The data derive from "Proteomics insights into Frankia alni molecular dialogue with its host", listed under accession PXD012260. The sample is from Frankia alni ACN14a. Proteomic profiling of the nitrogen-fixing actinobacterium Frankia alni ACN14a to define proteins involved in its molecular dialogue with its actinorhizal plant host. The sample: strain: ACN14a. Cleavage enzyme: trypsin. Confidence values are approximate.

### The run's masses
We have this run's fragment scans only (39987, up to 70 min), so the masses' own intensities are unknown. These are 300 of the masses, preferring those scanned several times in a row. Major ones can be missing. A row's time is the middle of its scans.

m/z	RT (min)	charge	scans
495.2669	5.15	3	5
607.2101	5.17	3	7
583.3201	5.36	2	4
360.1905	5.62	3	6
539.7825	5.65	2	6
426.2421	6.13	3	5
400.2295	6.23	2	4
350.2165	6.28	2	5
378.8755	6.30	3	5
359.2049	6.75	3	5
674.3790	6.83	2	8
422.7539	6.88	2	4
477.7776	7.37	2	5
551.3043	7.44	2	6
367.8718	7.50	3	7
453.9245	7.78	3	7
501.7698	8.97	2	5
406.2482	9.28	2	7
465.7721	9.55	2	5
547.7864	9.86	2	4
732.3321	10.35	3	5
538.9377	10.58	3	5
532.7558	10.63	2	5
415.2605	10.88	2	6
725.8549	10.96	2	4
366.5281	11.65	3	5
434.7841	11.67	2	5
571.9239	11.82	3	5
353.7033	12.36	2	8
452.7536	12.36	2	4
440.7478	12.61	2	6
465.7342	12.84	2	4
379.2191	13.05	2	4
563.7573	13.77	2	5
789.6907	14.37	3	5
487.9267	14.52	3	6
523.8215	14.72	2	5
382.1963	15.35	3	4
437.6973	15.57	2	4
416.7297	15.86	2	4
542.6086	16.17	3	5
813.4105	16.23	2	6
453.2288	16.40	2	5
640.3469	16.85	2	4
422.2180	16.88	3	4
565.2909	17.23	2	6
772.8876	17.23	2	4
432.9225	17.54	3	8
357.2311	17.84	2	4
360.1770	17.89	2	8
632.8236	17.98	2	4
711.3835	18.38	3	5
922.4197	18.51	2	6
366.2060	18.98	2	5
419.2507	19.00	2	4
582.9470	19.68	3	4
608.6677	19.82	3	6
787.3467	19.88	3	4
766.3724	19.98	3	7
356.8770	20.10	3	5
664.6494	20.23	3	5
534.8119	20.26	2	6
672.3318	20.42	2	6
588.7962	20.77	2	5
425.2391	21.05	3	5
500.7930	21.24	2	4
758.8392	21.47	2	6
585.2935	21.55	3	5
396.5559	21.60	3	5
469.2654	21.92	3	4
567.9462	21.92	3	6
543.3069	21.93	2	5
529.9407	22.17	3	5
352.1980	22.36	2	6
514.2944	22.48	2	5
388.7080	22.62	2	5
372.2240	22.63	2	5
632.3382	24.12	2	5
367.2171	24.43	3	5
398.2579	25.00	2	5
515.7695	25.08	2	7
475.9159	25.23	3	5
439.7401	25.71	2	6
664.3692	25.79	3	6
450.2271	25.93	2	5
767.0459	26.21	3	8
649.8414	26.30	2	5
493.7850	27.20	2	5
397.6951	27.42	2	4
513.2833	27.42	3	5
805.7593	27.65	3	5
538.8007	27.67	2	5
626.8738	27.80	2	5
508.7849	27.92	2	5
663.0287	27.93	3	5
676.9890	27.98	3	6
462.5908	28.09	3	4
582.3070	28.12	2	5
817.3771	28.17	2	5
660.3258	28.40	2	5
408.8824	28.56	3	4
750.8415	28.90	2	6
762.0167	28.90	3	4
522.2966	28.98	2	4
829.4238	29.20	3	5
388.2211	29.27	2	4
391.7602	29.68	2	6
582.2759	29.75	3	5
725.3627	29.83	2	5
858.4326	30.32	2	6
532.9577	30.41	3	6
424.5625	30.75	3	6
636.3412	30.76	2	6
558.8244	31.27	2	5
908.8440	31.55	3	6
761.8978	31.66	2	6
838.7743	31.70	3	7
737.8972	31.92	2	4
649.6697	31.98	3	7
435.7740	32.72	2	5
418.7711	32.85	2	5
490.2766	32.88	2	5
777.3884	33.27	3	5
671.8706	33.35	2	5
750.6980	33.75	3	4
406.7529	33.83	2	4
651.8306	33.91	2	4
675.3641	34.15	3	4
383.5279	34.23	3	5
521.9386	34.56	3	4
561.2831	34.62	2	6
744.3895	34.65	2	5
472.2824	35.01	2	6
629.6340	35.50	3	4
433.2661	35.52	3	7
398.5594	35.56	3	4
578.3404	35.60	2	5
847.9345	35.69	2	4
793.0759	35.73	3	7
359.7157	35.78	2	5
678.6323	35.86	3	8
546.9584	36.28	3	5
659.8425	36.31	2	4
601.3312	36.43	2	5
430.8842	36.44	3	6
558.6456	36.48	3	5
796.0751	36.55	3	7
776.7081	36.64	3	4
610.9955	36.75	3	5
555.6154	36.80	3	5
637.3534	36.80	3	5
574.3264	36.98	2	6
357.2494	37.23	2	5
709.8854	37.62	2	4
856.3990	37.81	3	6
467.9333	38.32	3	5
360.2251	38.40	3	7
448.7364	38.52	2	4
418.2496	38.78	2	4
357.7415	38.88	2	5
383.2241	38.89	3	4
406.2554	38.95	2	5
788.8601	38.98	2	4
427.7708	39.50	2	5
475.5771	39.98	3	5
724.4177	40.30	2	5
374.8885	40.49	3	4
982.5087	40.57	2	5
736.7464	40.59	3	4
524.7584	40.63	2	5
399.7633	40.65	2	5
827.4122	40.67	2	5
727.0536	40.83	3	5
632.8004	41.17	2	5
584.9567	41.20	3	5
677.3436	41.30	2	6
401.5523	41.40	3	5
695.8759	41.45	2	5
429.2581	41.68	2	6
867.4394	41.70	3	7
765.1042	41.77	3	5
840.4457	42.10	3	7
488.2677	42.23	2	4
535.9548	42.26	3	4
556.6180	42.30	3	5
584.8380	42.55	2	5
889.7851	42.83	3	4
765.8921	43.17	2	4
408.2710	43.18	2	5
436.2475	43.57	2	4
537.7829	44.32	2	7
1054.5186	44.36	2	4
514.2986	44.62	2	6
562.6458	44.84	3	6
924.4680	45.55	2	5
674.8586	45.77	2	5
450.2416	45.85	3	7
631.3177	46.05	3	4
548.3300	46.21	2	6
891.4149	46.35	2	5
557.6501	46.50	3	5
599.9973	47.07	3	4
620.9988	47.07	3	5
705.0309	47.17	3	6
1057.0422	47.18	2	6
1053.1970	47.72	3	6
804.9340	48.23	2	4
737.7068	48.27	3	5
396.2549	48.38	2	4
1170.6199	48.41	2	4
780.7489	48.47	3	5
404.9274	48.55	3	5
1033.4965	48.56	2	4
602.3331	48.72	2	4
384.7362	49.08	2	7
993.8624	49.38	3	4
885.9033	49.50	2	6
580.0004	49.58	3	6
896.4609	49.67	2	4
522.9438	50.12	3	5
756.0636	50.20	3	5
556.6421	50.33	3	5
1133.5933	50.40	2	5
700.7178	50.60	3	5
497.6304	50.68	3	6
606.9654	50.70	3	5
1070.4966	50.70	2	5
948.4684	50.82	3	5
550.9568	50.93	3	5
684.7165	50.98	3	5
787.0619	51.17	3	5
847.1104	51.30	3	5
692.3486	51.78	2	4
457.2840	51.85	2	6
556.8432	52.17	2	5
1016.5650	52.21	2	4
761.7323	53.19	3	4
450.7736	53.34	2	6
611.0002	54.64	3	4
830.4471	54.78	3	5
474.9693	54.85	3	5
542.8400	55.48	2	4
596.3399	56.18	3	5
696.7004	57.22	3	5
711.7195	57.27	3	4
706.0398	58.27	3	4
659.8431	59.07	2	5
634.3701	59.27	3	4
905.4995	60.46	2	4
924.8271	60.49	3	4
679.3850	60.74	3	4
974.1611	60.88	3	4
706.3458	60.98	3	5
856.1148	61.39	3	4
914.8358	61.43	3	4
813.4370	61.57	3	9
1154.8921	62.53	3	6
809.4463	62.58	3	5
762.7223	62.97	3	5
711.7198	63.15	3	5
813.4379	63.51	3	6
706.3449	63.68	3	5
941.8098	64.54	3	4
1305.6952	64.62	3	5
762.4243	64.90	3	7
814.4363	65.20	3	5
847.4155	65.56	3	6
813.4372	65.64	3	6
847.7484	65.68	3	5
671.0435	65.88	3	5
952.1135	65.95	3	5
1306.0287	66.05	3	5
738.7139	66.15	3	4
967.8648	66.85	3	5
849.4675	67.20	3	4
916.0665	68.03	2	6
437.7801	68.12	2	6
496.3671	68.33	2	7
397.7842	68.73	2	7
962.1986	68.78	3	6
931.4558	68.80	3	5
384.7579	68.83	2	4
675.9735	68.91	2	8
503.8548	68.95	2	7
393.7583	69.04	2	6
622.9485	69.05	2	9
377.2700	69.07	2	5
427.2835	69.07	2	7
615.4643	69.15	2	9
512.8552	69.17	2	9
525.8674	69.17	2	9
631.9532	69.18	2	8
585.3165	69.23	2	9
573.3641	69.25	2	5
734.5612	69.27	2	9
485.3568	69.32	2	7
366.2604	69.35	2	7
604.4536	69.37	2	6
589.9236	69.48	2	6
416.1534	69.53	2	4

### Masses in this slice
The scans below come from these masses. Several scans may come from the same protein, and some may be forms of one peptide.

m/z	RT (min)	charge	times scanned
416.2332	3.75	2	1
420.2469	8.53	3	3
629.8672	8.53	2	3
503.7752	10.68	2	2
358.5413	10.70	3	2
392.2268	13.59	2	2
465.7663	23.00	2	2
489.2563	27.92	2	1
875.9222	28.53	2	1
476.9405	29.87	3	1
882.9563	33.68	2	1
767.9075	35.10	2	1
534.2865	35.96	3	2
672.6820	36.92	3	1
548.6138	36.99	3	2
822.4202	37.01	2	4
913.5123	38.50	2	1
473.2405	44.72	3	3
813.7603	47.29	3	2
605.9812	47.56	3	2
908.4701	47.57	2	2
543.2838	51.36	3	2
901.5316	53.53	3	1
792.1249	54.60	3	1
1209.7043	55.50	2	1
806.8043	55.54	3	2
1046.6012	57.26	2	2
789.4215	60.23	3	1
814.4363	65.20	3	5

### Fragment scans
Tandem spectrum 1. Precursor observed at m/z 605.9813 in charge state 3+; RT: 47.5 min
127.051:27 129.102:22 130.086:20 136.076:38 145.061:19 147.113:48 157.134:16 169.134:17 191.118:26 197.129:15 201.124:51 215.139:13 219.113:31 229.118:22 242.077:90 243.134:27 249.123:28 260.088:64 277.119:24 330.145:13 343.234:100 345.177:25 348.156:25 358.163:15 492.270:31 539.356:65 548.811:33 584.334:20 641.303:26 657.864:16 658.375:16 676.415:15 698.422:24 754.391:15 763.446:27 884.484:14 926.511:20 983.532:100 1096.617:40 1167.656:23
Match: GSDLEFALGYSHPVPVK
Confidence in the match: confident
Protein: Large ribosomal subunit protein uL6 (rplF, Q0RRQ6)
Explained peaks: y1 +K 147.113; y3 +PV 343.234; y5 +PV 539.356; y6 +H 676.415; y7 +S 763.446; y8 +Y 926.511; y9 +G 983.532; y9(2+) 492.270; y10 +L 1096.617; y10(2+) 548.811; y11 +A 1167.656; y11(2+) 584.334; y12(2+) +F 657.864; b2 +GS 145.061; b3 +D 260.088; y1-H2O 129.102; y1-NH3 130.086; b2-H2O 127.051; b3-H2O 242.077; int PV-CO 169.134; int FA-CO 191.118; int PV 197.129; int DL-CO 201.124; int LE-CO 215.139; int FA 219.113; int DL 229.118; int LE 243.134; int EF-CO 249.123; int EF 277.119; int EFA-H2O 330.145; int EFA 348.156; int DLE 358.163; imm(Y) 136.076

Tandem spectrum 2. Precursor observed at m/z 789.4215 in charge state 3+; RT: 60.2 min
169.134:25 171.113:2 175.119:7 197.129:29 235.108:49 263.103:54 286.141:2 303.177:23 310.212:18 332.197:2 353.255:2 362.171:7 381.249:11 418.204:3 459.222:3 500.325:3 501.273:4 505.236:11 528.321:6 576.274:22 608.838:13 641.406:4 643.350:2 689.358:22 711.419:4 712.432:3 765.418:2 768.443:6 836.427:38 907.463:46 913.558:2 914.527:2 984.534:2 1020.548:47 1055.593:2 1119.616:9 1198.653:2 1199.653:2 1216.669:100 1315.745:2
Match: none found
Some peaks fit a peptide that may have been co-isolated: DFVPVLAFLASDGAR/2 at m/z 789.42, with y1 175.119; b2 263.103; y3 303.177; b3 362.171; y4 418.204; b4 459.222; y5 505.236; y6 576.274; y7 689.358; y8 836.427; y9 907.463; y10 1020.548; y11 1119.616; y12 1216.669; y13 1315.745

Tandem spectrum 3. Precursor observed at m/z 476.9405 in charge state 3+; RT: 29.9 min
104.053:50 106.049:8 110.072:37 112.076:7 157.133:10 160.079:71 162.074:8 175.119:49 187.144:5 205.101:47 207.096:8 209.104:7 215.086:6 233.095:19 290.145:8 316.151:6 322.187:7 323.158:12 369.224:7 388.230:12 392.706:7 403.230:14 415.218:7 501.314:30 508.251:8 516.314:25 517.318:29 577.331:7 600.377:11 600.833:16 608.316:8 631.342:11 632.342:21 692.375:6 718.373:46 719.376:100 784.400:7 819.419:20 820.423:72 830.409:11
Match: ALHAVAEHVLAAAR
Confidence in the match: probable
Protein: Uncharacterized protein (FRAAL3575, Q0RJU2)
Explained peaks: y1 +R 175.119; y4 +AAA 388.230; y5 +L 501.314; y6 +V 600.377; y7(2+) +H 369.224; b3 +ALH 322.187; b7 692.375; b8(2+) +H 415.218; a2 157.133; imm(H) 110.072
Further peaks fit a co-eluting peptide: MTSDLIDR/2 at m/z 475.73, with b2 233.095; y2 290.145; y3 403.230; y4 516.314; y5 631.342; y6 718.373; y7 819.419

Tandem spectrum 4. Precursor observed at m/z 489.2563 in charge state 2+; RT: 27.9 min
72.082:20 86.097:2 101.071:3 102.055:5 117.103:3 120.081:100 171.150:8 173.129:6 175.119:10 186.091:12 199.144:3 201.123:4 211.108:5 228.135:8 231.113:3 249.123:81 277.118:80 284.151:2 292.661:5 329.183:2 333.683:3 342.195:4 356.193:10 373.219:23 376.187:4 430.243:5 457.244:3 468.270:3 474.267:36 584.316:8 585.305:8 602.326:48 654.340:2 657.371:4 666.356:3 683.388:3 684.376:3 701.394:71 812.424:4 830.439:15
Match: FEVQTPTR
Confidence in the match: confident
Protein: Large ribosomal subunit protein uL6 (rplF, Q0RRQ6)
Explained peaks: y1 +R 175.119; y3 +PT 373.219; y4 +T 474.267; y5 +Q 602.326; y6 +V 701.394; y7 +E 830.439; b2 +FE 277.118; b3 +V 376.187; y3-NH3 356.193; y4-NH3 457.244; y5-H2O 584.316; y5-NH3 585.305; y5-H2O(2+) 292.661; y6-H2O 683.388; y6-H2O(2+) 342.195; y7-H2O 812.424; a2 249.123; int VQ 228.135; int VQT 329.183; imm(V) 72.082; imm(Q) 101.071; imm(E) 102.055; imm(F) 120.081

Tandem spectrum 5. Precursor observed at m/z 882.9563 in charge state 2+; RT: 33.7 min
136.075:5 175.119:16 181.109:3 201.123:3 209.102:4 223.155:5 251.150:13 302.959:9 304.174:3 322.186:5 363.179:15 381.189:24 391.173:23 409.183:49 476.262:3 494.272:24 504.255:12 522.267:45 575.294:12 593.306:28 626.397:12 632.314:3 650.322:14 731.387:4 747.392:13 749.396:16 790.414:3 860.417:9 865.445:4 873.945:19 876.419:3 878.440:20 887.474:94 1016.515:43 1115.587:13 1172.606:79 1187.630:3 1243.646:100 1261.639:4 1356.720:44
Match: EAAHLAGVEPGGPAAVYR
Confidence in the match: confident
Protein: Uncharacterized protein (FRAAL3575, Q0RJU2)
Explained peaks: y1 +R 175.119; y8 790.414; y9 +P 887.474; y10 +E 1016.515; y11 +V 1115.587; y12 +G 1172.606; y13 +A 1243.646; y14 +L 1356.720; y15(2+) +H 747.392; b4 409.183; b5 +L 522.267; b6 +A 593.306; b7 +G 650.322; b8 +V 749.396; b9 +E 878.440; b4-H2O 391.173; b5-H2O 504.255; b6-H2O 575.294; b7-H2O 632.314; b8-H2O 731.387; b9-H2O 860.417; a4 381.189; a5 494.272; p-H2O(2+) 873.945; int AH-CO 181.109; int AH 209.102; int HL-CO 223.155; int HL 251.150; int AHL 322.186; imm(Y) 136.075

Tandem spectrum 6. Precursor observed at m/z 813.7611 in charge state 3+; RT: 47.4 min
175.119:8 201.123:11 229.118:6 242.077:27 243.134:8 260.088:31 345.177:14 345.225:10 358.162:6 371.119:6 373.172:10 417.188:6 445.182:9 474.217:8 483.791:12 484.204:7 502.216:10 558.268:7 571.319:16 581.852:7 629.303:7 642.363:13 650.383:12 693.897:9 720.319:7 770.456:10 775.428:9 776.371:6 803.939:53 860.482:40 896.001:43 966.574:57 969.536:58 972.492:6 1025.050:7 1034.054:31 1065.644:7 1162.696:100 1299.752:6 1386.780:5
Against scan 1, this peptide measures about 623.34 Da heavier. The peaks in common include scan 1's b3. Shifted by that mass: that scan's y1 to 770.456 (y7 here), y3 to 966.574 (y9 here), y5 to 1162.696 (y11 here), y6 to 1299.752 (y12 here), y7 to 1386.780 (y13 here).
Match: GSDLEFALGYSHPVPVKAPEGIR
Confidence in the match: confident
Protein: Large ribosomal subunit protein uL6 (rplF, Q0RRQ6)
Explained peaks: y1 +R 175.119; y3 +GI 345.225; y5 +PE 571.319; y6 +A 642.363; y7 +K 770.456; y9 +PV 966.574; y9(2+) 483.791; y10 +V 1065.644; y11 +P 1162.696; y11(2+) 581.852; y12 +H 1299.752; y12(2+) 650.383; y13 +S 1386.780; y13(2+) 693.897; y14(2+) +Y 775.428; y15(2+) +G 803.939; y16(2+) +L 860.482; y17(2+) +A 896.001; y18(2+) +F 969.536; y19(2+) +E 1034.054; b3 +GSD 260.088; b4 +L 373.172; b5 +E 502.216; b7 +FA 720.319; y19-H2O(2+) 1025.050; b3-H2O 242.077; b5-H2O 484.204; a4 345.177; a5 474.217; int DL-CO 201.123; int DL 229.118; int LE 243.134; int DLE 358.162; int GYSH 445.182

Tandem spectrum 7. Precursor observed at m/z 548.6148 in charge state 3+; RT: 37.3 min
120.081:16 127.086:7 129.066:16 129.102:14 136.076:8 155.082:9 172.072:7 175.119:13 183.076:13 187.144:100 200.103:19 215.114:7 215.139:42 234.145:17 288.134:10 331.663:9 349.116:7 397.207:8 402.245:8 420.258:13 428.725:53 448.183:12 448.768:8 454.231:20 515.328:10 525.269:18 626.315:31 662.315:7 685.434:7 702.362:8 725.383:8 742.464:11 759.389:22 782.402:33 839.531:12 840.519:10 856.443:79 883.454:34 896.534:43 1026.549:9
Match: TLVSNM[Oxidation]VTGVTAGYSK
Confidence in the match: confident
Protein: Large ribosomal subunit protein uL6 (rplF, Q0RRQ6)
Explained peaks: y2 +SK 234.145; y3 +Y 397.207; y4 +G 454.231; y5 +A 525.269; y6 +T 626.315; y7 +V 725.383; y8 +G 782.402; y9 +T 883.454; b2 +TL 215.139; b6 662.315; y1-H2O 129.102; a2 187.144; int AG 129.066; int SNM[Oxidation] 349.116; int VSNM[Oxidation] 448.183; imm(Y) 136.076

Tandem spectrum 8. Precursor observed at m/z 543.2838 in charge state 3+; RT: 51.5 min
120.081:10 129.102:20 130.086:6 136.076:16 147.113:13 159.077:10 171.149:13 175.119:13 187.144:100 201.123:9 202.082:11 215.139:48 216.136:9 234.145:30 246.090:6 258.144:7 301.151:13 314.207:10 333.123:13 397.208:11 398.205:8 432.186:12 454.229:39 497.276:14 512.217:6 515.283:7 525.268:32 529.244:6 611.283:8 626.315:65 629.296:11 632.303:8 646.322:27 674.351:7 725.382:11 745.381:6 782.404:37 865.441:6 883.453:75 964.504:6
Against scan 7, this peptide measures about 15.99 Da lighter. The peaks in common include that scan's y2, y3, y4, y5, y6, y7, y8 and y9. Moved by the same mass: scan 7's b6 to 646.322.
Match: TLVSNMVTGVTAGYSK
Confidence in the match: confident
Protein: Large ribosomal subunit protein uL6 (rplF, Q0RRQ6)
Explained peaks: y1 +K 147.113; y2 +S 234.145; y3 +Y 397.208; y4 +G 454.229; y5 +A 525.268; y6 +T 626.315; y7 +V 725.382; y8 +G 782.404; y9 +T 883.453; b2 +TL 215.139; b3 +V 314.207; b5 +SN 515.283; b6 +M 646.322; y1-H2O 129.102; y1-NH3 130.086; y2-H2O 216.136; y9-H2O 865.441; y10-H2O 964.504; b5-H2O 497.276; b6-NH3 629.296; a2 187.144; int TG 159.077; int VT 201.123; int SN 202.082; int NM 246.090; int VTG 258.144; int VSN 301.151; int SNM 333.123; imm(Y) 136.076

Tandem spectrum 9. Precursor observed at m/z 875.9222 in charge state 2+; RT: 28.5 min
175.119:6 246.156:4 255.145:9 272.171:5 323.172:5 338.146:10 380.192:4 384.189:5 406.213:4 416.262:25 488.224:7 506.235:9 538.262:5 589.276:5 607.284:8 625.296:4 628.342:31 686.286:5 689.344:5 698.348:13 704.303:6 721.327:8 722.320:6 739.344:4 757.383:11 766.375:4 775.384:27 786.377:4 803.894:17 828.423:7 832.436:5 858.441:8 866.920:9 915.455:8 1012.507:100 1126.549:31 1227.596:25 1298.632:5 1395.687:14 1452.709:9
Match: GSGPGPATNPSAEPDGLAR
Confidence in the match: confident
Protein: Uncharacterized protein (FRAAL3575, Q0RJU2)
Explained peaks: y1 +R 175.119; y2 +A 246.156; y4 +GL 416.262; y6 +PD 628.342; y7 +E 757.383; y8 +A 828.423; y9 +S 915.455; y10 +P 1012.507; y11 +N 1126.549; y12 +T 1227.596; y13 +A 1298.632; y14 +P 1395.687; y14(2+) 698.348; y15 +G 1452.709; y16(2+) +P 775.384; y17(2+) +G 803.894; b8 625.296; b9 +N 739.344; y14-H2O(2+) 689.344; y16-H2O(2+) 766.375; b5-H2O 338.146; b7-H2O 506.235; b8-H2O 607.284; b9-H2O 721.327; p-H2O(2+) 866.920; int PGPA 323.172; int PATN 384.189; int PGPATN 538.262

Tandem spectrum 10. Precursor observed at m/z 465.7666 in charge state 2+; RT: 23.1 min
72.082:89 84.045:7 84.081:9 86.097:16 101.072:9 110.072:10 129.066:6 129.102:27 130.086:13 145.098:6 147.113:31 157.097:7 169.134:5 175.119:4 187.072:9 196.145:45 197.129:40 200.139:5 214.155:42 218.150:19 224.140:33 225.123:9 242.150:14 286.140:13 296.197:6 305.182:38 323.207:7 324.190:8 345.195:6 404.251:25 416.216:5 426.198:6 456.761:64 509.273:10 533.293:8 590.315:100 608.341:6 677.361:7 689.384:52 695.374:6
Match: QLVGEVSAK
Confidence in the match: confident
Protein: Large ribosomal subunit protein uL6 (rplF, Q0RRQ6)
Explained peaks: y1 +K 147.113; y2 +A 218.150; y3 +S 305.182; y4 +V 404.251; y5 +E 533.293; y6 +G 590.315; y7 +V 689.384; y7(2+) 345.195; b2 +QL 242.150; y1-H2O 129.102; y1-NH3 130.086; y2-H2O 200.139; b2-H2O 224.140; b2-NH3 225.123; b3-H2O 323.207; b3-NH3 324.190; b5-H2O 509.273; b6-H2O 608.341; b7-H2O 695.374; a1 101.072; a2 214.155; p-H2O(2+) 456.761; int VG 157.097; int GE 187.072; int VGE 286.140; imm(V) 72.082; imm(E-H2O) 84.045; imm(K-NH3) 84.081; imm(L/I) 86.097

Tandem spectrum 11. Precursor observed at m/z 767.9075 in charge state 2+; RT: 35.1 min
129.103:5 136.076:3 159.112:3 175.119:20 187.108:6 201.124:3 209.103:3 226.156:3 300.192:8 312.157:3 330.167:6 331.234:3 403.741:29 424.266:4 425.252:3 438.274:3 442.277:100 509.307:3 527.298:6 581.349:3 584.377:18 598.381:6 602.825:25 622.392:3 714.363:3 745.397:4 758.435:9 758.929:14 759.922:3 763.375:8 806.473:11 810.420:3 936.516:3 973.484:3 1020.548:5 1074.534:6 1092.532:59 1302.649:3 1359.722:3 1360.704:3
Match: none found

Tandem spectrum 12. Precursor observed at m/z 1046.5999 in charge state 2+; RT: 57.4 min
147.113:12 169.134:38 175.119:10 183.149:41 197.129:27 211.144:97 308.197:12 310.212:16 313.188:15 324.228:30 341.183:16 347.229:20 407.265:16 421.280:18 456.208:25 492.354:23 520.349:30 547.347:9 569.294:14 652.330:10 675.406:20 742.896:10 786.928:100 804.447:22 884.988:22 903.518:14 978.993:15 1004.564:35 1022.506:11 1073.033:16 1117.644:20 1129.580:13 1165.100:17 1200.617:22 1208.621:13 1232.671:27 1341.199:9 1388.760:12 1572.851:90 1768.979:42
Match: LPIPVPSGVDITVEGATVTVK
Confidence in the match: confident
Protein: Large ribosomal subunit protein uL6 (rplF, Q0RRQ6)
Explained peaks: y1 +K 147.113; y3 +TV 347.229; y5 +TV 547.347; y7 +GA 675.406; y8 +E 804.447; y9 +V 903.518; y10 +T 1004.564; y11 +I 1117.644; y12 +D 1232.671; y14 +GV 1388.760; y16 +PS 1572.851; y16(2+) 786.928; y18 +PV 1768.979; y18(2+) 884.988; b2 +LP 211.144; b3 +I 324.228; b4 +P 421.280; b5 +V 520.349; a2 183.149; a5 492.354; int PV-CO 169.134; int PV 197.129; int PIP 308.197; int IPV 310.212; int VPSG 341.183; int PIPV 407.265; int PSGVD 456.208; int PSGVDI 569.294

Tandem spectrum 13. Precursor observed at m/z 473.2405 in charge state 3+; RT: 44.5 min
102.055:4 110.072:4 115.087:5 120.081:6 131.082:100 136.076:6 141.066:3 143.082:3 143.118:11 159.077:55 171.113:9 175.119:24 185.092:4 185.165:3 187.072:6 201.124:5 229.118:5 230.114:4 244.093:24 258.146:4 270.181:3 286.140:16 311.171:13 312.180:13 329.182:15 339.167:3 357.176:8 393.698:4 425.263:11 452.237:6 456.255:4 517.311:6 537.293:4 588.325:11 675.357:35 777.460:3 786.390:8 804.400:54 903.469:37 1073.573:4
Match: no confident match

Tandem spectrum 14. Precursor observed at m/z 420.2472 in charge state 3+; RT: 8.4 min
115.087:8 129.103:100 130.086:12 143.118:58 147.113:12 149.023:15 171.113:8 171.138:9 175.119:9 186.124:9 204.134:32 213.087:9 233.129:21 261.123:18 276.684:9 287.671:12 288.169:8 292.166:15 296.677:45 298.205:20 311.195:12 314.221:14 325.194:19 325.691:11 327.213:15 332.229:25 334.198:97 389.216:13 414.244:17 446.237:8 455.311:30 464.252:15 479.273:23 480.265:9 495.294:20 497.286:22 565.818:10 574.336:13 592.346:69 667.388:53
Match: GLRKPDPYKGK
Confidence in the match: confident
Protein: Large ribosomal subunit protein uL6 (rplF, Q0RRQ6)
Explained peaks: y1 +K 147.113; y2 +G 204.134; y3 +K 332.229; y4 +Y 495.294; y5 +P 592.346; y5(2+) 296.677; b2 +GL 171.113; b3 +R 327.213; b4 +K 455.311; b5(2+) +P 276.684; b6 +D 667.388; b6(2+) 334.198; b8(2+) +PY 464.252; y1-H2O 129.103; y1-NH3 130.086; y2-H2O 186.124; y3-H2O 314.221; b6-H2O(2+) 325.194; a2 143.118; p-H2O(3+) 414.244; int PD 213.087; int PY-CO 233.129; int PY 261.123; int YK 292.166; int PYK 389.216; int PYKG 446.237; int RKPD 497.286

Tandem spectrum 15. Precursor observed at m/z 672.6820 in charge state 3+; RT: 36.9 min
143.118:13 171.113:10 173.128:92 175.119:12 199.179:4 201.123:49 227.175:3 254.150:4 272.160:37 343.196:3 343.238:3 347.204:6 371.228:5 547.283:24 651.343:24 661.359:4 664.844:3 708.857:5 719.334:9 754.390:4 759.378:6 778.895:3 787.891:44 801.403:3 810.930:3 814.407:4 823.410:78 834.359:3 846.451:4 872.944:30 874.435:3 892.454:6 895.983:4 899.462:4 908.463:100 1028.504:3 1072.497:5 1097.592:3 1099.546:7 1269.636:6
Match: TVAVAGTDLVVRDGDAETAR
Confidence in the match: confident
Protein: Uncharacterized protein (FRAAL3575, Q0RJU2)
Explained peaks: y1 +R 175.119; y3 +TA 347.204; y5 +AE 547.283; y7 +GD 719.334; y8 +D 834.359; y12(2+) 651.343; y13(2+) +D 708.857; y14(2+) +T 759.378; y15(2+) +G 787.891; y16(2+) +A 823.410; y17(2+) +V 872.944; y18(2+) +A 908.463; b2 +TV 201.123; b3 +A 272.160; b4 +V 371.228; y10-NH3 1072.497; y16-H2O(2+) 814.407; y18-H2O(2+) 899.462; b3-H2O 254.150; a2 173.128; int VA-CO 143.118; int VA 171.113

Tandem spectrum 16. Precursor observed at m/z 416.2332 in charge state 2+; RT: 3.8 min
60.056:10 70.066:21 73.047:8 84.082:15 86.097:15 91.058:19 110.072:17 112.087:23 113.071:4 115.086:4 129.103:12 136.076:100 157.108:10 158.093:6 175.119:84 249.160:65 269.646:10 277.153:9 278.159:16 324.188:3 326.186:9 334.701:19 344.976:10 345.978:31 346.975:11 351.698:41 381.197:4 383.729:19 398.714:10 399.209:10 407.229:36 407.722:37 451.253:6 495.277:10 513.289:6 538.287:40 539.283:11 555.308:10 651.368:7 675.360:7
Match: RWAATAR
Confidence in the match: possible
Protein: HD Cas3-type domain-containing protein (FRAAL5581, Q0RE97), if the peptide is right
Explained peaks: y1 +R 175.119; y6 675.360; y1-H2O 157.108; y1-NH3 158.093; p-H2O(2+) 407.229; p-NH3(2+) 407.722; imm(R-NH3) 112.087

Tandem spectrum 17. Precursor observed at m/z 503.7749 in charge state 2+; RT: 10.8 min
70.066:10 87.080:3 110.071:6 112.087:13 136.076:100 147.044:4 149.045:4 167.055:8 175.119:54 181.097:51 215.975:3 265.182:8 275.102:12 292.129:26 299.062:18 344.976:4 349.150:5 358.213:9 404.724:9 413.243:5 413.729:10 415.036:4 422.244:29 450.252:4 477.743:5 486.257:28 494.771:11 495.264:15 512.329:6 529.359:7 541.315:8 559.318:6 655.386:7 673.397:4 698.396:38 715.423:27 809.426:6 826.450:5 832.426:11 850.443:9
Match: YQGEVVRR
Confidence in the match: confident
Protein: Large ribosomal subunit protein uL6 (rplF, Q0RRQ6)
Explained peaks: y1 +R 175.119; y4 +VVR 529.359; y4(2+) 265.182; y6 +GE 715.423; y6(2+) 358.213; y7(2+) +Q 422.244; b2 +YQ 292.129; b3 +G 349.150; b7 832.426; y4-NH3 512.329; y6-NH3 698.396; y7-NH3 826.450; y7-H2O(2+) 413.243; y7-NH3(2+) 413.729; b2-NH3 275.102; p-H2O(2+) 494.771; p-NH3(2+) 495.264; imm(R-NH3) 112.087; imm(Y) 136.076

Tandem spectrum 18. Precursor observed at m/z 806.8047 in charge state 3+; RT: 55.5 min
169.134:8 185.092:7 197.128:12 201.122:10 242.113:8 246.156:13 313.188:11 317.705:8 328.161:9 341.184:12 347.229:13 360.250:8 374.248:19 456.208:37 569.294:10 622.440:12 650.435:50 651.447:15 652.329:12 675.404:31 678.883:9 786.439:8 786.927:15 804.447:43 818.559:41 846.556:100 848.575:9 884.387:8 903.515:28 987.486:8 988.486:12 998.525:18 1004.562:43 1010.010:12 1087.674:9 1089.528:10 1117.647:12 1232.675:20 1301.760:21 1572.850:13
Relative to scan 12, this peptide measures about 326.21 Da heavier. Shared peaks include scan 12's y7, y8, y9, y10, y11, y12, y16 and y16(2+). Moved by the same mass: scan 12's b3 to 650.435 (b6 here), b5 to 846.556 (b8 here).
Match: IGRLPIPVPSGVDITVEGATVTVK
Confidence in the match: probable
Protein: Large ribosomal subunit protein uL6 (rplF, Q0RRQ6)
Explained peaks: y3 +TVK 347.229; y7 675.404; y8 +E 804.447; y9 +V 903.515; y10 +T 1004.562; y11 +I 1117.647; y12 +D 1232.675; y16 1572.850; y16(2+) 786.927; b6 650.435; b7(2+) +P 374.248; b8 +V 846.556; b13 1301.760; y8-H2O 786.439; a6 622.440; a8 818.559; int PV-CO 169.134; int PS 185.092; int PV 197.128; int TV 201.122; int PSG 242.113; int VPSG 341.184; int PSGVD 456.208; int PSGVDI 569.294

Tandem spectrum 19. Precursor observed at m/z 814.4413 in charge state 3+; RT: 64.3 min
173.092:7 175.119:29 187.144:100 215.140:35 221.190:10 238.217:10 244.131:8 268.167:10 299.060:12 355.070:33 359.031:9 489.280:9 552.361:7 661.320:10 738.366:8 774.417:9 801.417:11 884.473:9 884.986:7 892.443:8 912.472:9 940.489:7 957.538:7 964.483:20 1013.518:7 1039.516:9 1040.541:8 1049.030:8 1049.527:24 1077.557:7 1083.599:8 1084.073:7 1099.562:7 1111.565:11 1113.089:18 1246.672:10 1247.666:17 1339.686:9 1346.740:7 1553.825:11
Match: no peptide assigned

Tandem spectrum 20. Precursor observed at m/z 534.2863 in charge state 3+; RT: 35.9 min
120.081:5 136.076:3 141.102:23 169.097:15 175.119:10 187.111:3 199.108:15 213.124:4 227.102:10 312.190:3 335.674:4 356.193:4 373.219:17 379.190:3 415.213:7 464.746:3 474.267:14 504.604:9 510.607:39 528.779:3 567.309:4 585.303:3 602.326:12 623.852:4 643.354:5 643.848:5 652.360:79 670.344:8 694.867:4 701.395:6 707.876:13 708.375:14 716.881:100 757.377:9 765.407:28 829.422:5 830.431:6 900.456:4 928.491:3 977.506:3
Relative to scan 4, the neutral mass is about 623.34 Da heavier. Shared peaks include scan 4's y1, y3, y4, y5, y6 and y7. Moved by the same mass: that scan's b2 to 900.456 (b8 here).
Match: APEGIRFEVQTPTR
Confidence in the match: confident
Protein: Large ribosomal subunit protein uL6 (rplF, Q0RRQ6)
Explained peaks: y1 +R 175.119; y3 +PT 373.219; y3(2+) 187.111; y4 +T 474.267; y5 +Q 602.326; y6 +V 701.395; y7 +E 830.431; y8 +F 977.506; y9(2+) +R 567.309; y10(2+) +I 623.852; y11(2+) +G 652.360; y12(2+) +E 716.881; y13(2+) +P 765.407; y13(3+) 510.607; b2 +AP 169.097; b8 900.456; y3-NH3 356.193; y5-NH3 585.303; y11-H2O(2+) 643.354; y11-NH3(2+) 643.848; y12-H2O(2+) 707.876; y12-NH3(2+) 708.375; a2 141.102; int TP 199.108; int PE 227.102; imm(F) 120.081

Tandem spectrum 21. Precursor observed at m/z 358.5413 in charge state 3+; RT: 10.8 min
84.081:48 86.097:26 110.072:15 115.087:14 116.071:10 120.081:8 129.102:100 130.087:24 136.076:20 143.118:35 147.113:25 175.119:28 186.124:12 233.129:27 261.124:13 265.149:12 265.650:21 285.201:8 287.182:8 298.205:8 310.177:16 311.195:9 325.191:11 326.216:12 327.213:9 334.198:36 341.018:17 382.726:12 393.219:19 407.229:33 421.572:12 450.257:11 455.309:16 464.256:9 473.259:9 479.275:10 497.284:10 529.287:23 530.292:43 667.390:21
Relative to scan 14, this peptide measures about 185.12 Da lighter. Shared peaks include scan 14's b3, b4, b6, b6(2+), b8(2+) and y1. Moved by the same mass: that scan's y4 to 310.177 (y2 here), y5 to 407.229 (y3 here).
Match: GLRKPDPYK
Confidence in the match: confident
Protein: Large ribosomal subunit protein uL6 (rplF, Q0RRQ6)
Explained peaks: y1 +K 147.113; y2 +Y 310.177; y3 +P 407.229; b3 +GLR 327.213; b4 +K 455.309; b6 +PD 667.390; b6(2+) 334.198; b7(2+) +P 382.726; b8(2+) +Y 464.256; y1-H2O 129.102; y1-NH3 130.087; b6-H2O(2+) 325.191; a2 143.118; int RKPD 497.284; imm(K-NH3) 84.081; imm(L/I) 86.097; imm(Y) 136.076

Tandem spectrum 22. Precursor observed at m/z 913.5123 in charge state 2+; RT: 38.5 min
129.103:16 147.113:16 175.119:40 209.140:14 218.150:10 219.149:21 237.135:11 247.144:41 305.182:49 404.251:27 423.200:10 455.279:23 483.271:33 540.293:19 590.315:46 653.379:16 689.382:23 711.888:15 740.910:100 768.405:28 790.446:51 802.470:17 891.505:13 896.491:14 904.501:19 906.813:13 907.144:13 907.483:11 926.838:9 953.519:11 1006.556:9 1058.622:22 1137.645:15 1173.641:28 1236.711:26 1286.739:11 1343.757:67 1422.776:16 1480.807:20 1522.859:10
Compared with scan 10, this peptide measures about 895.49 Da heavier. Shared peaks include scan 10's y1, y2, y3, y4, y6 and y7. Moved by the same mass: that scan's b2 to 1137.645 (b10 here).
Match: FVVHGIDKQLVGEVSAK
Confidence in the match: confident
Protein: Large ribosomal subunit protein uL6 (rplF, Q0RRQ6)
Explained peaks: y1 +K 147.113; y2 +A 218.150; y3 +S 305.182; y4 +V 404.251; y6 +GE 590.315; y7 +V 689.382; y8 +L 802.470; y10 +KQ 1058.622; y11 +D 1173.641; y12 +I 1286.739; y13 +G 1343.757; y14 +H 1480.807; y14(2+) 740.910; y15(2+) +V 790.446; b2 +FV 247.144; b4 +VH 483.271; b5 +G 540.293; b6 +I 653.379; b7 +D 768.405; b8 +K 896.491; b10 +QL 1137.645; b11 +V 1236.711; b13 +GE 1422.776; b13(2+) 711.888; y1-H2O 129.103; b9-H2O 1006.556; a2 219.149; a4 455.279; p-H2O(2+) 904.501; int VH-CO 209.140; int VH 237.135; int HGID 423.200

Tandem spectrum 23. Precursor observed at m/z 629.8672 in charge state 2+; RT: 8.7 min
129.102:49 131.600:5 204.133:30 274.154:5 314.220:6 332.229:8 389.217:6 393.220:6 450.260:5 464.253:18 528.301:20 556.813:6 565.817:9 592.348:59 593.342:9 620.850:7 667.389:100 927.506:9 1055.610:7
The same neutral mass as scan 14, in a different charge state and at about the same time. The peaks in common include that scan's b6, b8(2+), y2, y3 and y5.
Match: GLRKPDPYKGK
Confidence in the match: probable
Protein: Large ribosomal subunit protein uL6 (rplF, Q0RRQ6)
Explained peaks: y2 +GK 204.133; y3 +K 332.229; y5 +PY 592.348; b6 667.389; b8 +PY 927.506; b8(2+) 464.253; b9 +K 1055.610; b9(2+) 528.301; b10(2+) +G 556.813; y1-H2O 129.102; y3-H2O 314.220; p-H2O(2+) 620.850; int PYK 389.217

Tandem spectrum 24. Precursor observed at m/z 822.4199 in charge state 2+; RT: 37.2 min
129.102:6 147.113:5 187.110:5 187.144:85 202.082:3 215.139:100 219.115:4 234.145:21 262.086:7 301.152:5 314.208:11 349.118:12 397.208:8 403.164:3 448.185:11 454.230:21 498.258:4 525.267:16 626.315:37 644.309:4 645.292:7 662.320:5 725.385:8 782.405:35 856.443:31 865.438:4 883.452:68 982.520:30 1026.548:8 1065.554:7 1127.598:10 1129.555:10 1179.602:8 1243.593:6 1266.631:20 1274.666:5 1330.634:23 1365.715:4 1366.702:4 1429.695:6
Same neutral mass as scan 7, in a different charge state and at about the same time. Recurring here: that scan's y2, y3, y4, y5, y6, y7, y8 and y9.
Match: TLVSNM[Oxidation]VTGVTAGYSK
Confidence in the match: confident
Protein: Large ribosomal subunit protein uL6 (rplF, Q0RRQ6)
Explained peaks: y1 +K 147.113; y2 +S 234.145; y3 +Y 397.208; y4 +G 454.230; y5 +A 525.267; y6 +T 626.315; y7 +V 725.385; y8 +G 782.405; y9 +T 883.452; y10 +V 982.520; y11 +M[Oxidation] 1129.555; y12 +N 1243.593; y13 +S 1330.634; y14 +V 1429.695; b2 +TL 215.139; b3 +V 314.208; b6 +SNM[Oxidation] 662.320; y1-H2O 129.102; y9-H2O 865.438; y11-CH4SO 1065.554; y12-CH4SO 1179.602; y13-CH4SO 1266.631; b5-NH3 498.258; b6-H2O 644.309; b6-NH3 645.292; a2 187.144; int SN 202.082; int NM[Oxidation] 262.086; int VSN 301.152; int SNM[Oxidation] 349.118; int VSNM[Oxidation] 448.185
Further peaks fit a co-eluting peptide: GAGGGAFTGLPGGAYHVR/2 at m/z 822.92, with y8 856.443; y10 1026.548; y11 1127.598; y12 1274.666

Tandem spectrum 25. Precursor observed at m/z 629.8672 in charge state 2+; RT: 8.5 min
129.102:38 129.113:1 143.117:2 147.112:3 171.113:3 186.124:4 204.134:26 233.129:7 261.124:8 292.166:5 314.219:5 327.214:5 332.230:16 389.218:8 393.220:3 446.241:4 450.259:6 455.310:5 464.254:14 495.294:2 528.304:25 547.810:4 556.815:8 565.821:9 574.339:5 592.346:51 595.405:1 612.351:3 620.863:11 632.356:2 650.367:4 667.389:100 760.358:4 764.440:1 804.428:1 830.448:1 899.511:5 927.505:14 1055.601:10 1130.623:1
Same precursor as scan 23 and at about the same time. Shared peaks include that scan's b8, b8(2+), b9, b9(2+), b10(2+), y2, y3 and y5.
Match: GLRKPDPYKGK
Confidence in the match: confident
Protein: Large ribosomal subunit protein uL6 (rplF, Q0RRQ6)
Explained peaks: y1 +K 147.112; y2 +G 204.134; y3 +K 332.230; y4 +Y 495.294; y5 +P 592.346; y7 +PD 804.428; b2 +GL 171.113; b3 +R 327.214; b4 +K 455.310; b6 +PD 667.389; b7 +P 764.440; b8 +Y 927.505; b8(2+) 464.254; b9 +K 1055.601; b9(2+) 528.304; b10(2+) +G 556.815; y1-H2O 129.102; y2-H2O 186.124; y3-H2O 314.219; b6-NH3 650.367; b10-H2O(2+) 547.810; a2 143.117; a8 899.511; p-H2O(2+) 620.863; int PY-CO 233.129; int PY 261.124; int YK 292.166; int PYK 389.218; int PYKG 446.241; imm(R) 129.113

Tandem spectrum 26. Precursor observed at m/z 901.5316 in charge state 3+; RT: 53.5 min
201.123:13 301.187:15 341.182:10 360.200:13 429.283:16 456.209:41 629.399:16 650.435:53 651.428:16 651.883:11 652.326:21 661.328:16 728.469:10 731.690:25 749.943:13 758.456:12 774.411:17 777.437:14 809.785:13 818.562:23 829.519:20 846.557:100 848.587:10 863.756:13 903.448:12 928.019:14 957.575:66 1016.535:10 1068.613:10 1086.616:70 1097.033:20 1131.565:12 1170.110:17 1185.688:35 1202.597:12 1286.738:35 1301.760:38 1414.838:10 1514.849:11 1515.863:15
Match: IGRLPIPVPSGVDITVEGATVTVKGPK at M+2
Confidence in the match: confident
Protein: Large ribosomal subunit protein uL6 (rplF, Q0RRQ6)
Explained peaks: y3 +GPK 301.187; y4 +K 429.283; y6 +TV 629.399; y7 +V 728.469; y8 +T 829.519; y10 +GA 957.575; y11 +E 1086.616; y12 +V 1185.688; y13 +T 1286.738; y15 +DI 1514.849; y19(2+) 928.019; b6 650.435; b8 +PV 846.557; b13 1301.760; b14 +I 1414.838; b15(2+) +T 758.456; y11-H2O 1068.613; b15-NH3(2+) 749.943; a8 818.562; int TV 201.123; int VPSG 341.182; int PSGVD 456.209; y15 iso1 1515.863

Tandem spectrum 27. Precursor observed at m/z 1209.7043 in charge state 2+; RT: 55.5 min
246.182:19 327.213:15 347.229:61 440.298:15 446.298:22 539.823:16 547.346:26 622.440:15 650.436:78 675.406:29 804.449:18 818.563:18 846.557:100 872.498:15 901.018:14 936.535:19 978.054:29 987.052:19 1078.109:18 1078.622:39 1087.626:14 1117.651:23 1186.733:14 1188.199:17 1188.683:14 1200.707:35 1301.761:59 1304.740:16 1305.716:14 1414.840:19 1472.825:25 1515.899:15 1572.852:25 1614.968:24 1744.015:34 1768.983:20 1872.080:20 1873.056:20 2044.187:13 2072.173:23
The same neutral mass as scan 18, at another charge and at about the same time. Recurring here: scan 18's b6, b8, b13, y3, y7, y8, y11 and y16.
Match: IGRLPIPVPSGVDITVEGATVTVK
Confidence in the match: confident
Protein: Large ribosomal subunit protein uL6 (rplF, Q0RRQ6)
Explained peaks: y2 +VK 246.182; y3 +T 347.229; y4 +V 446.298; y5 +T 547.346; y7 +GA 675.406; y8 +E 804.449; y11 +ITV 1117.651; y16 1572.852; y18 +PV 1768.983; b3 +IGR 327.213; b4 +L 440.298; b6 +PI 650.436; b8 +PV 846.557; b12 1186.733; b13 +D 1301.761; b14 +I 1414.840; b15 +T 1515.899; b16 +V 1614.968; b17 +E 1744.015; b17(2+) 872.498; b18(2+) +G 901.018; b19 +A 1872.080; b19(2+) 936.535; b20(2+) +T 987.052; b21 +V 2072.173; b20-H2O(2+) 978.054; b22-H2O(2+) 1078.109; a6 622.440; a8 818.563; a21 2044.187; p-H2O(2+) 1200.707

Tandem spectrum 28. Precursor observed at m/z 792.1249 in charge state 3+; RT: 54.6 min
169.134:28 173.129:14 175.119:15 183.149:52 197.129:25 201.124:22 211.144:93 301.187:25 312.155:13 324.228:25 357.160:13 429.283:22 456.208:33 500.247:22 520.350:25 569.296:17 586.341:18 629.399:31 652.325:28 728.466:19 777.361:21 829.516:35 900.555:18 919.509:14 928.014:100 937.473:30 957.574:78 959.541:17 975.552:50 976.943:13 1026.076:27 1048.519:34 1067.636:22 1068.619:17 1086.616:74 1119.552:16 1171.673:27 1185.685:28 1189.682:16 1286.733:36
Relative to scan 12, this peptide measures about 282.17 Da heavier. Shared peaks include scan 12's b2, b3 and b5. Shifted by that mass: that scan's y1 to 429.283 (y4 here), y3 to 629.399 (y6 here), y5 to 829.516 (y8 here), y7 to 957.574 (y10 here), y8 to 1086.616 (y11 here).
Match: LPIPVPSGVDITVEGATVTVKGPK
Confidence in the match: confident
Protein: Large ribosomal subunit protein uL6 (rplF, Q0RRQ6)
Explained peaks: y3 +GPK 301.187; y4 +K 429.283; y6 +TV 629.399; y7 +V 728.466; y8 +T 829.516; y9 +A 900.555; y10 +G 957.574; y11 +E 1086.616; y12 +V 1185.685; y13 +T 1286.733; y19(2+) 928.014; y21(2+) +PV 1026.076; b2 +LP 211.144; b3 +I 324.228; b5 +PV 520.350; b10 975.552; b12 +IT 1189.682; b12-H2O 1171.673; a2 183.149; int PV-CO 169.134; int TV-CO 173.129; int PV 197.129; int TV 201.124; int PSGVD 456.208; int PSGVDI 569.296

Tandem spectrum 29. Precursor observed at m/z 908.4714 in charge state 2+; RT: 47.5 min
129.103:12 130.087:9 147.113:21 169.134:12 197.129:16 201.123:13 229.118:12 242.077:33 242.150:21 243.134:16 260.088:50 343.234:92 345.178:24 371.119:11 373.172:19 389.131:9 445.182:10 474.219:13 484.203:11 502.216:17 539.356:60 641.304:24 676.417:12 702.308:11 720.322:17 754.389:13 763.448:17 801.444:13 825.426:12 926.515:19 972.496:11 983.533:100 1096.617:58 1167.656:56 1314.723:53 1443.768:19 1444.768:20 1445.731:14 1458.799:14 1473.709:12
Same neutral mass as scan 1, in a different charge state and at about the same time. The peaks in common include scan 1's y3, y5, y6, y7, y8, y9, y10 and y11.
Match: GSDLEFALGYSHPVPVK
Confidence in the match: confident
Protein: Large ribosomal subunit protein uL6 (rplF, Q0RRQ6)
Explained peaks: y1 +K 147.113; y3 +PV 343.234; y5 +PV 539.356; y6 +H 676.417; y7 +S 763.448; y8 +Y 926.515; y9 +G 983.533; y10 +L 1096.617; y11 +A 1167.656; y12 +F 1314.723; y13 +E 1443.768; b3 +GSD 260.088; b4 +L 373.172; b5 +E 502.216; b7 +FA 720.322; b14 1473.709; y1-H2O 129.103; y1-NH3 130.087; b3-H2O 242.077; b5-H2O 484.203; b7-H2O 702.308; a4 345.178; a5 474.219; int PV-CO 169.134; int PV 197.129; int DL-CO 201.123; int DL 229.118; int ALG 242.150; int LE 243.134; int GYSH 445.182; y13 iso1 1444.768

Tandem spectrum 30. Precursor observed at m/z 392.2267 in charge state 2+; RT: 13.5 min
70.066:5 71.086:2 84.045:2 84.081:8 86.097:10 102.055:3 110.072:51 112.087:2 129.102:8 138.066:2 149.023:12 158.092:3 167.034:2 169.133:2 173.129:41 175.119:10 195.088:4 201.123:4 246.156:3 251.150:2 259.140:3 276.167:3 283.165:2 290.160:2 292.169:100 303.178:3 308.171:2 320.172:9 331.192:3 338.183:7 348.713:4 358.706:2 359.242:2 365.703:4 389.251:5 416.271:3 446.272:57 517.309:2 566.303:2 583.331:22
Match: SLHGLTR
Confidence in the match: confident
Protein: Large ribosomal subunit protein uL6 (rplF, Q0RRQ6)
Explained peaks: y1 +R 175.119; y2 +T 276.167; y3 +L 389.251; y4 +G 446.272; y5 +H 583.331; y5(2+) 292.169; y6(2+) +L 348.713; b2 +SL 201.123; b3 +H 338.183; y1-NH3 158.092; y2-NH3 259.140; y5-NH3 566.303; y5-H2O(2+) 283.165; b3-H2O 320.172; a2 173.129; int HG 195.088; int LH 251.150; int LHG 308.171; imm(L/I) 86.097; imm(H) 110.072; imm(R-NH3) 112.087

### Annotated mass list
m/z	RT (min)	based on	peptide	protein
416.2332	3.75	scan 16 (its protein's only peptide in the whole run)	RWAATAR (only a guess)	HD Cas3-type domain-containing protein (Q0RE97), if the peptide is right (rests on one peptide)
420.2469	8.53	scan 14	GLRKPDPYKGK	rplF
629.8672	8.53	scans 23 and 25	GLRKPDPYKGK	rplF
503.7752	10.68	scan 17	YQGEVVRR	rplF
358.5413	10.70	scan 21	GLRKPDPYK	rplF
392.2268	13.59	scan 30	SLHGLTR	rplF
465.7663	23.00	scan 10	QLVGEVSAK	rplF
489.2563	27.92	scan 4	FEVQTPTR	rplF
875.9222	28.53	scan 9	GSGPGPATNPSAEPDGLAR	Uncharacterized protein (Q0RJU2)
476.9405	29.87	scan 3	ALHAVAEHVLAAAR	Uncharacterized protein (Q0RJU2)
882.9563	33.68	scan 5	EAAHLAGVEPGGPAAVYR	Uncharacterized protein (Q0RJU2)
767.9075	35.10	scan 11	unlabelled	-
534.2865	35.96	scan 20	APEGIRFEVQTPTR	rplF
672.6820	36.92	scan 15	TVAVAGTDLVVRDGDAETAR	Uncharacterized protein (Q0RJU2)
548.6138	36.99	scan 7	TLVSNM[Oxidation]VTGVTAGYSK	rplF
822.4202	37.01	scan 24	TLVSNM[Oxidation]VTGVTAGYSK	rplF
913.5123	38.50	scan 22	FVVHGIDKQLVGEVSAK	rplF
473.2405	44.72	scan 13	unlabelled	-
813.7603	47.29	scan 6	GSDLEFALGYSHPVPVKAPEGIR	rplF
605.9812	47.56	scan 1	GSDLEFALGYSHPVPVK	rplF
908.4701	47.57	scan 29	GSDLEFALGYSHPVPVK	rplF
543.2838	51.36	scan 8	TLVSNMVTGVTAGYSK	rplF
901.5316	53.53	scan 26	IGRLPIPVPSGVDITVEGATVTVKGPK at M+2	rplF
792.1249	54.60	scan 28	LPIPVPSGVDITVEGATVTVKGPK	rplF
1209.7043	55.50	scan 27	IGRLPIPVPSGVDITVEGATVTVK	rplF
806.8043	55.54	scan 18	IGRLPIPVPSGVDITVEGATVTVK	rplF
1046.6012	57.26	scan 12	LPIPVPSGVDITVEGATVTVK	rplF
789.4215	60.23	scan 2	unlabelled	-
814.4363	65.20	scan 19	unlabelled	-

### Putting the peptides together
- Scans 1, 4, 6, 7, 8, 10, 12, 14, 17, 18, 20, 21, 22, 23, 24, 25, 26, 27, 28, 29 and 30: 15 peptides of Large ribosomal subunit protein uL6 (rplF, Q0RRQ6). These scans cover residues 4-30, 63-85, 100-147, 150-160 and 164-171 of its 178 residues.
- Scans 3, 5, 9 and 15: 4 peptides of Uncharacterized protein (FRAAL3575, Q0RJU2). These scans cover residues 42-60, 64-77, 104-123 and 131-148 of its 275 residues.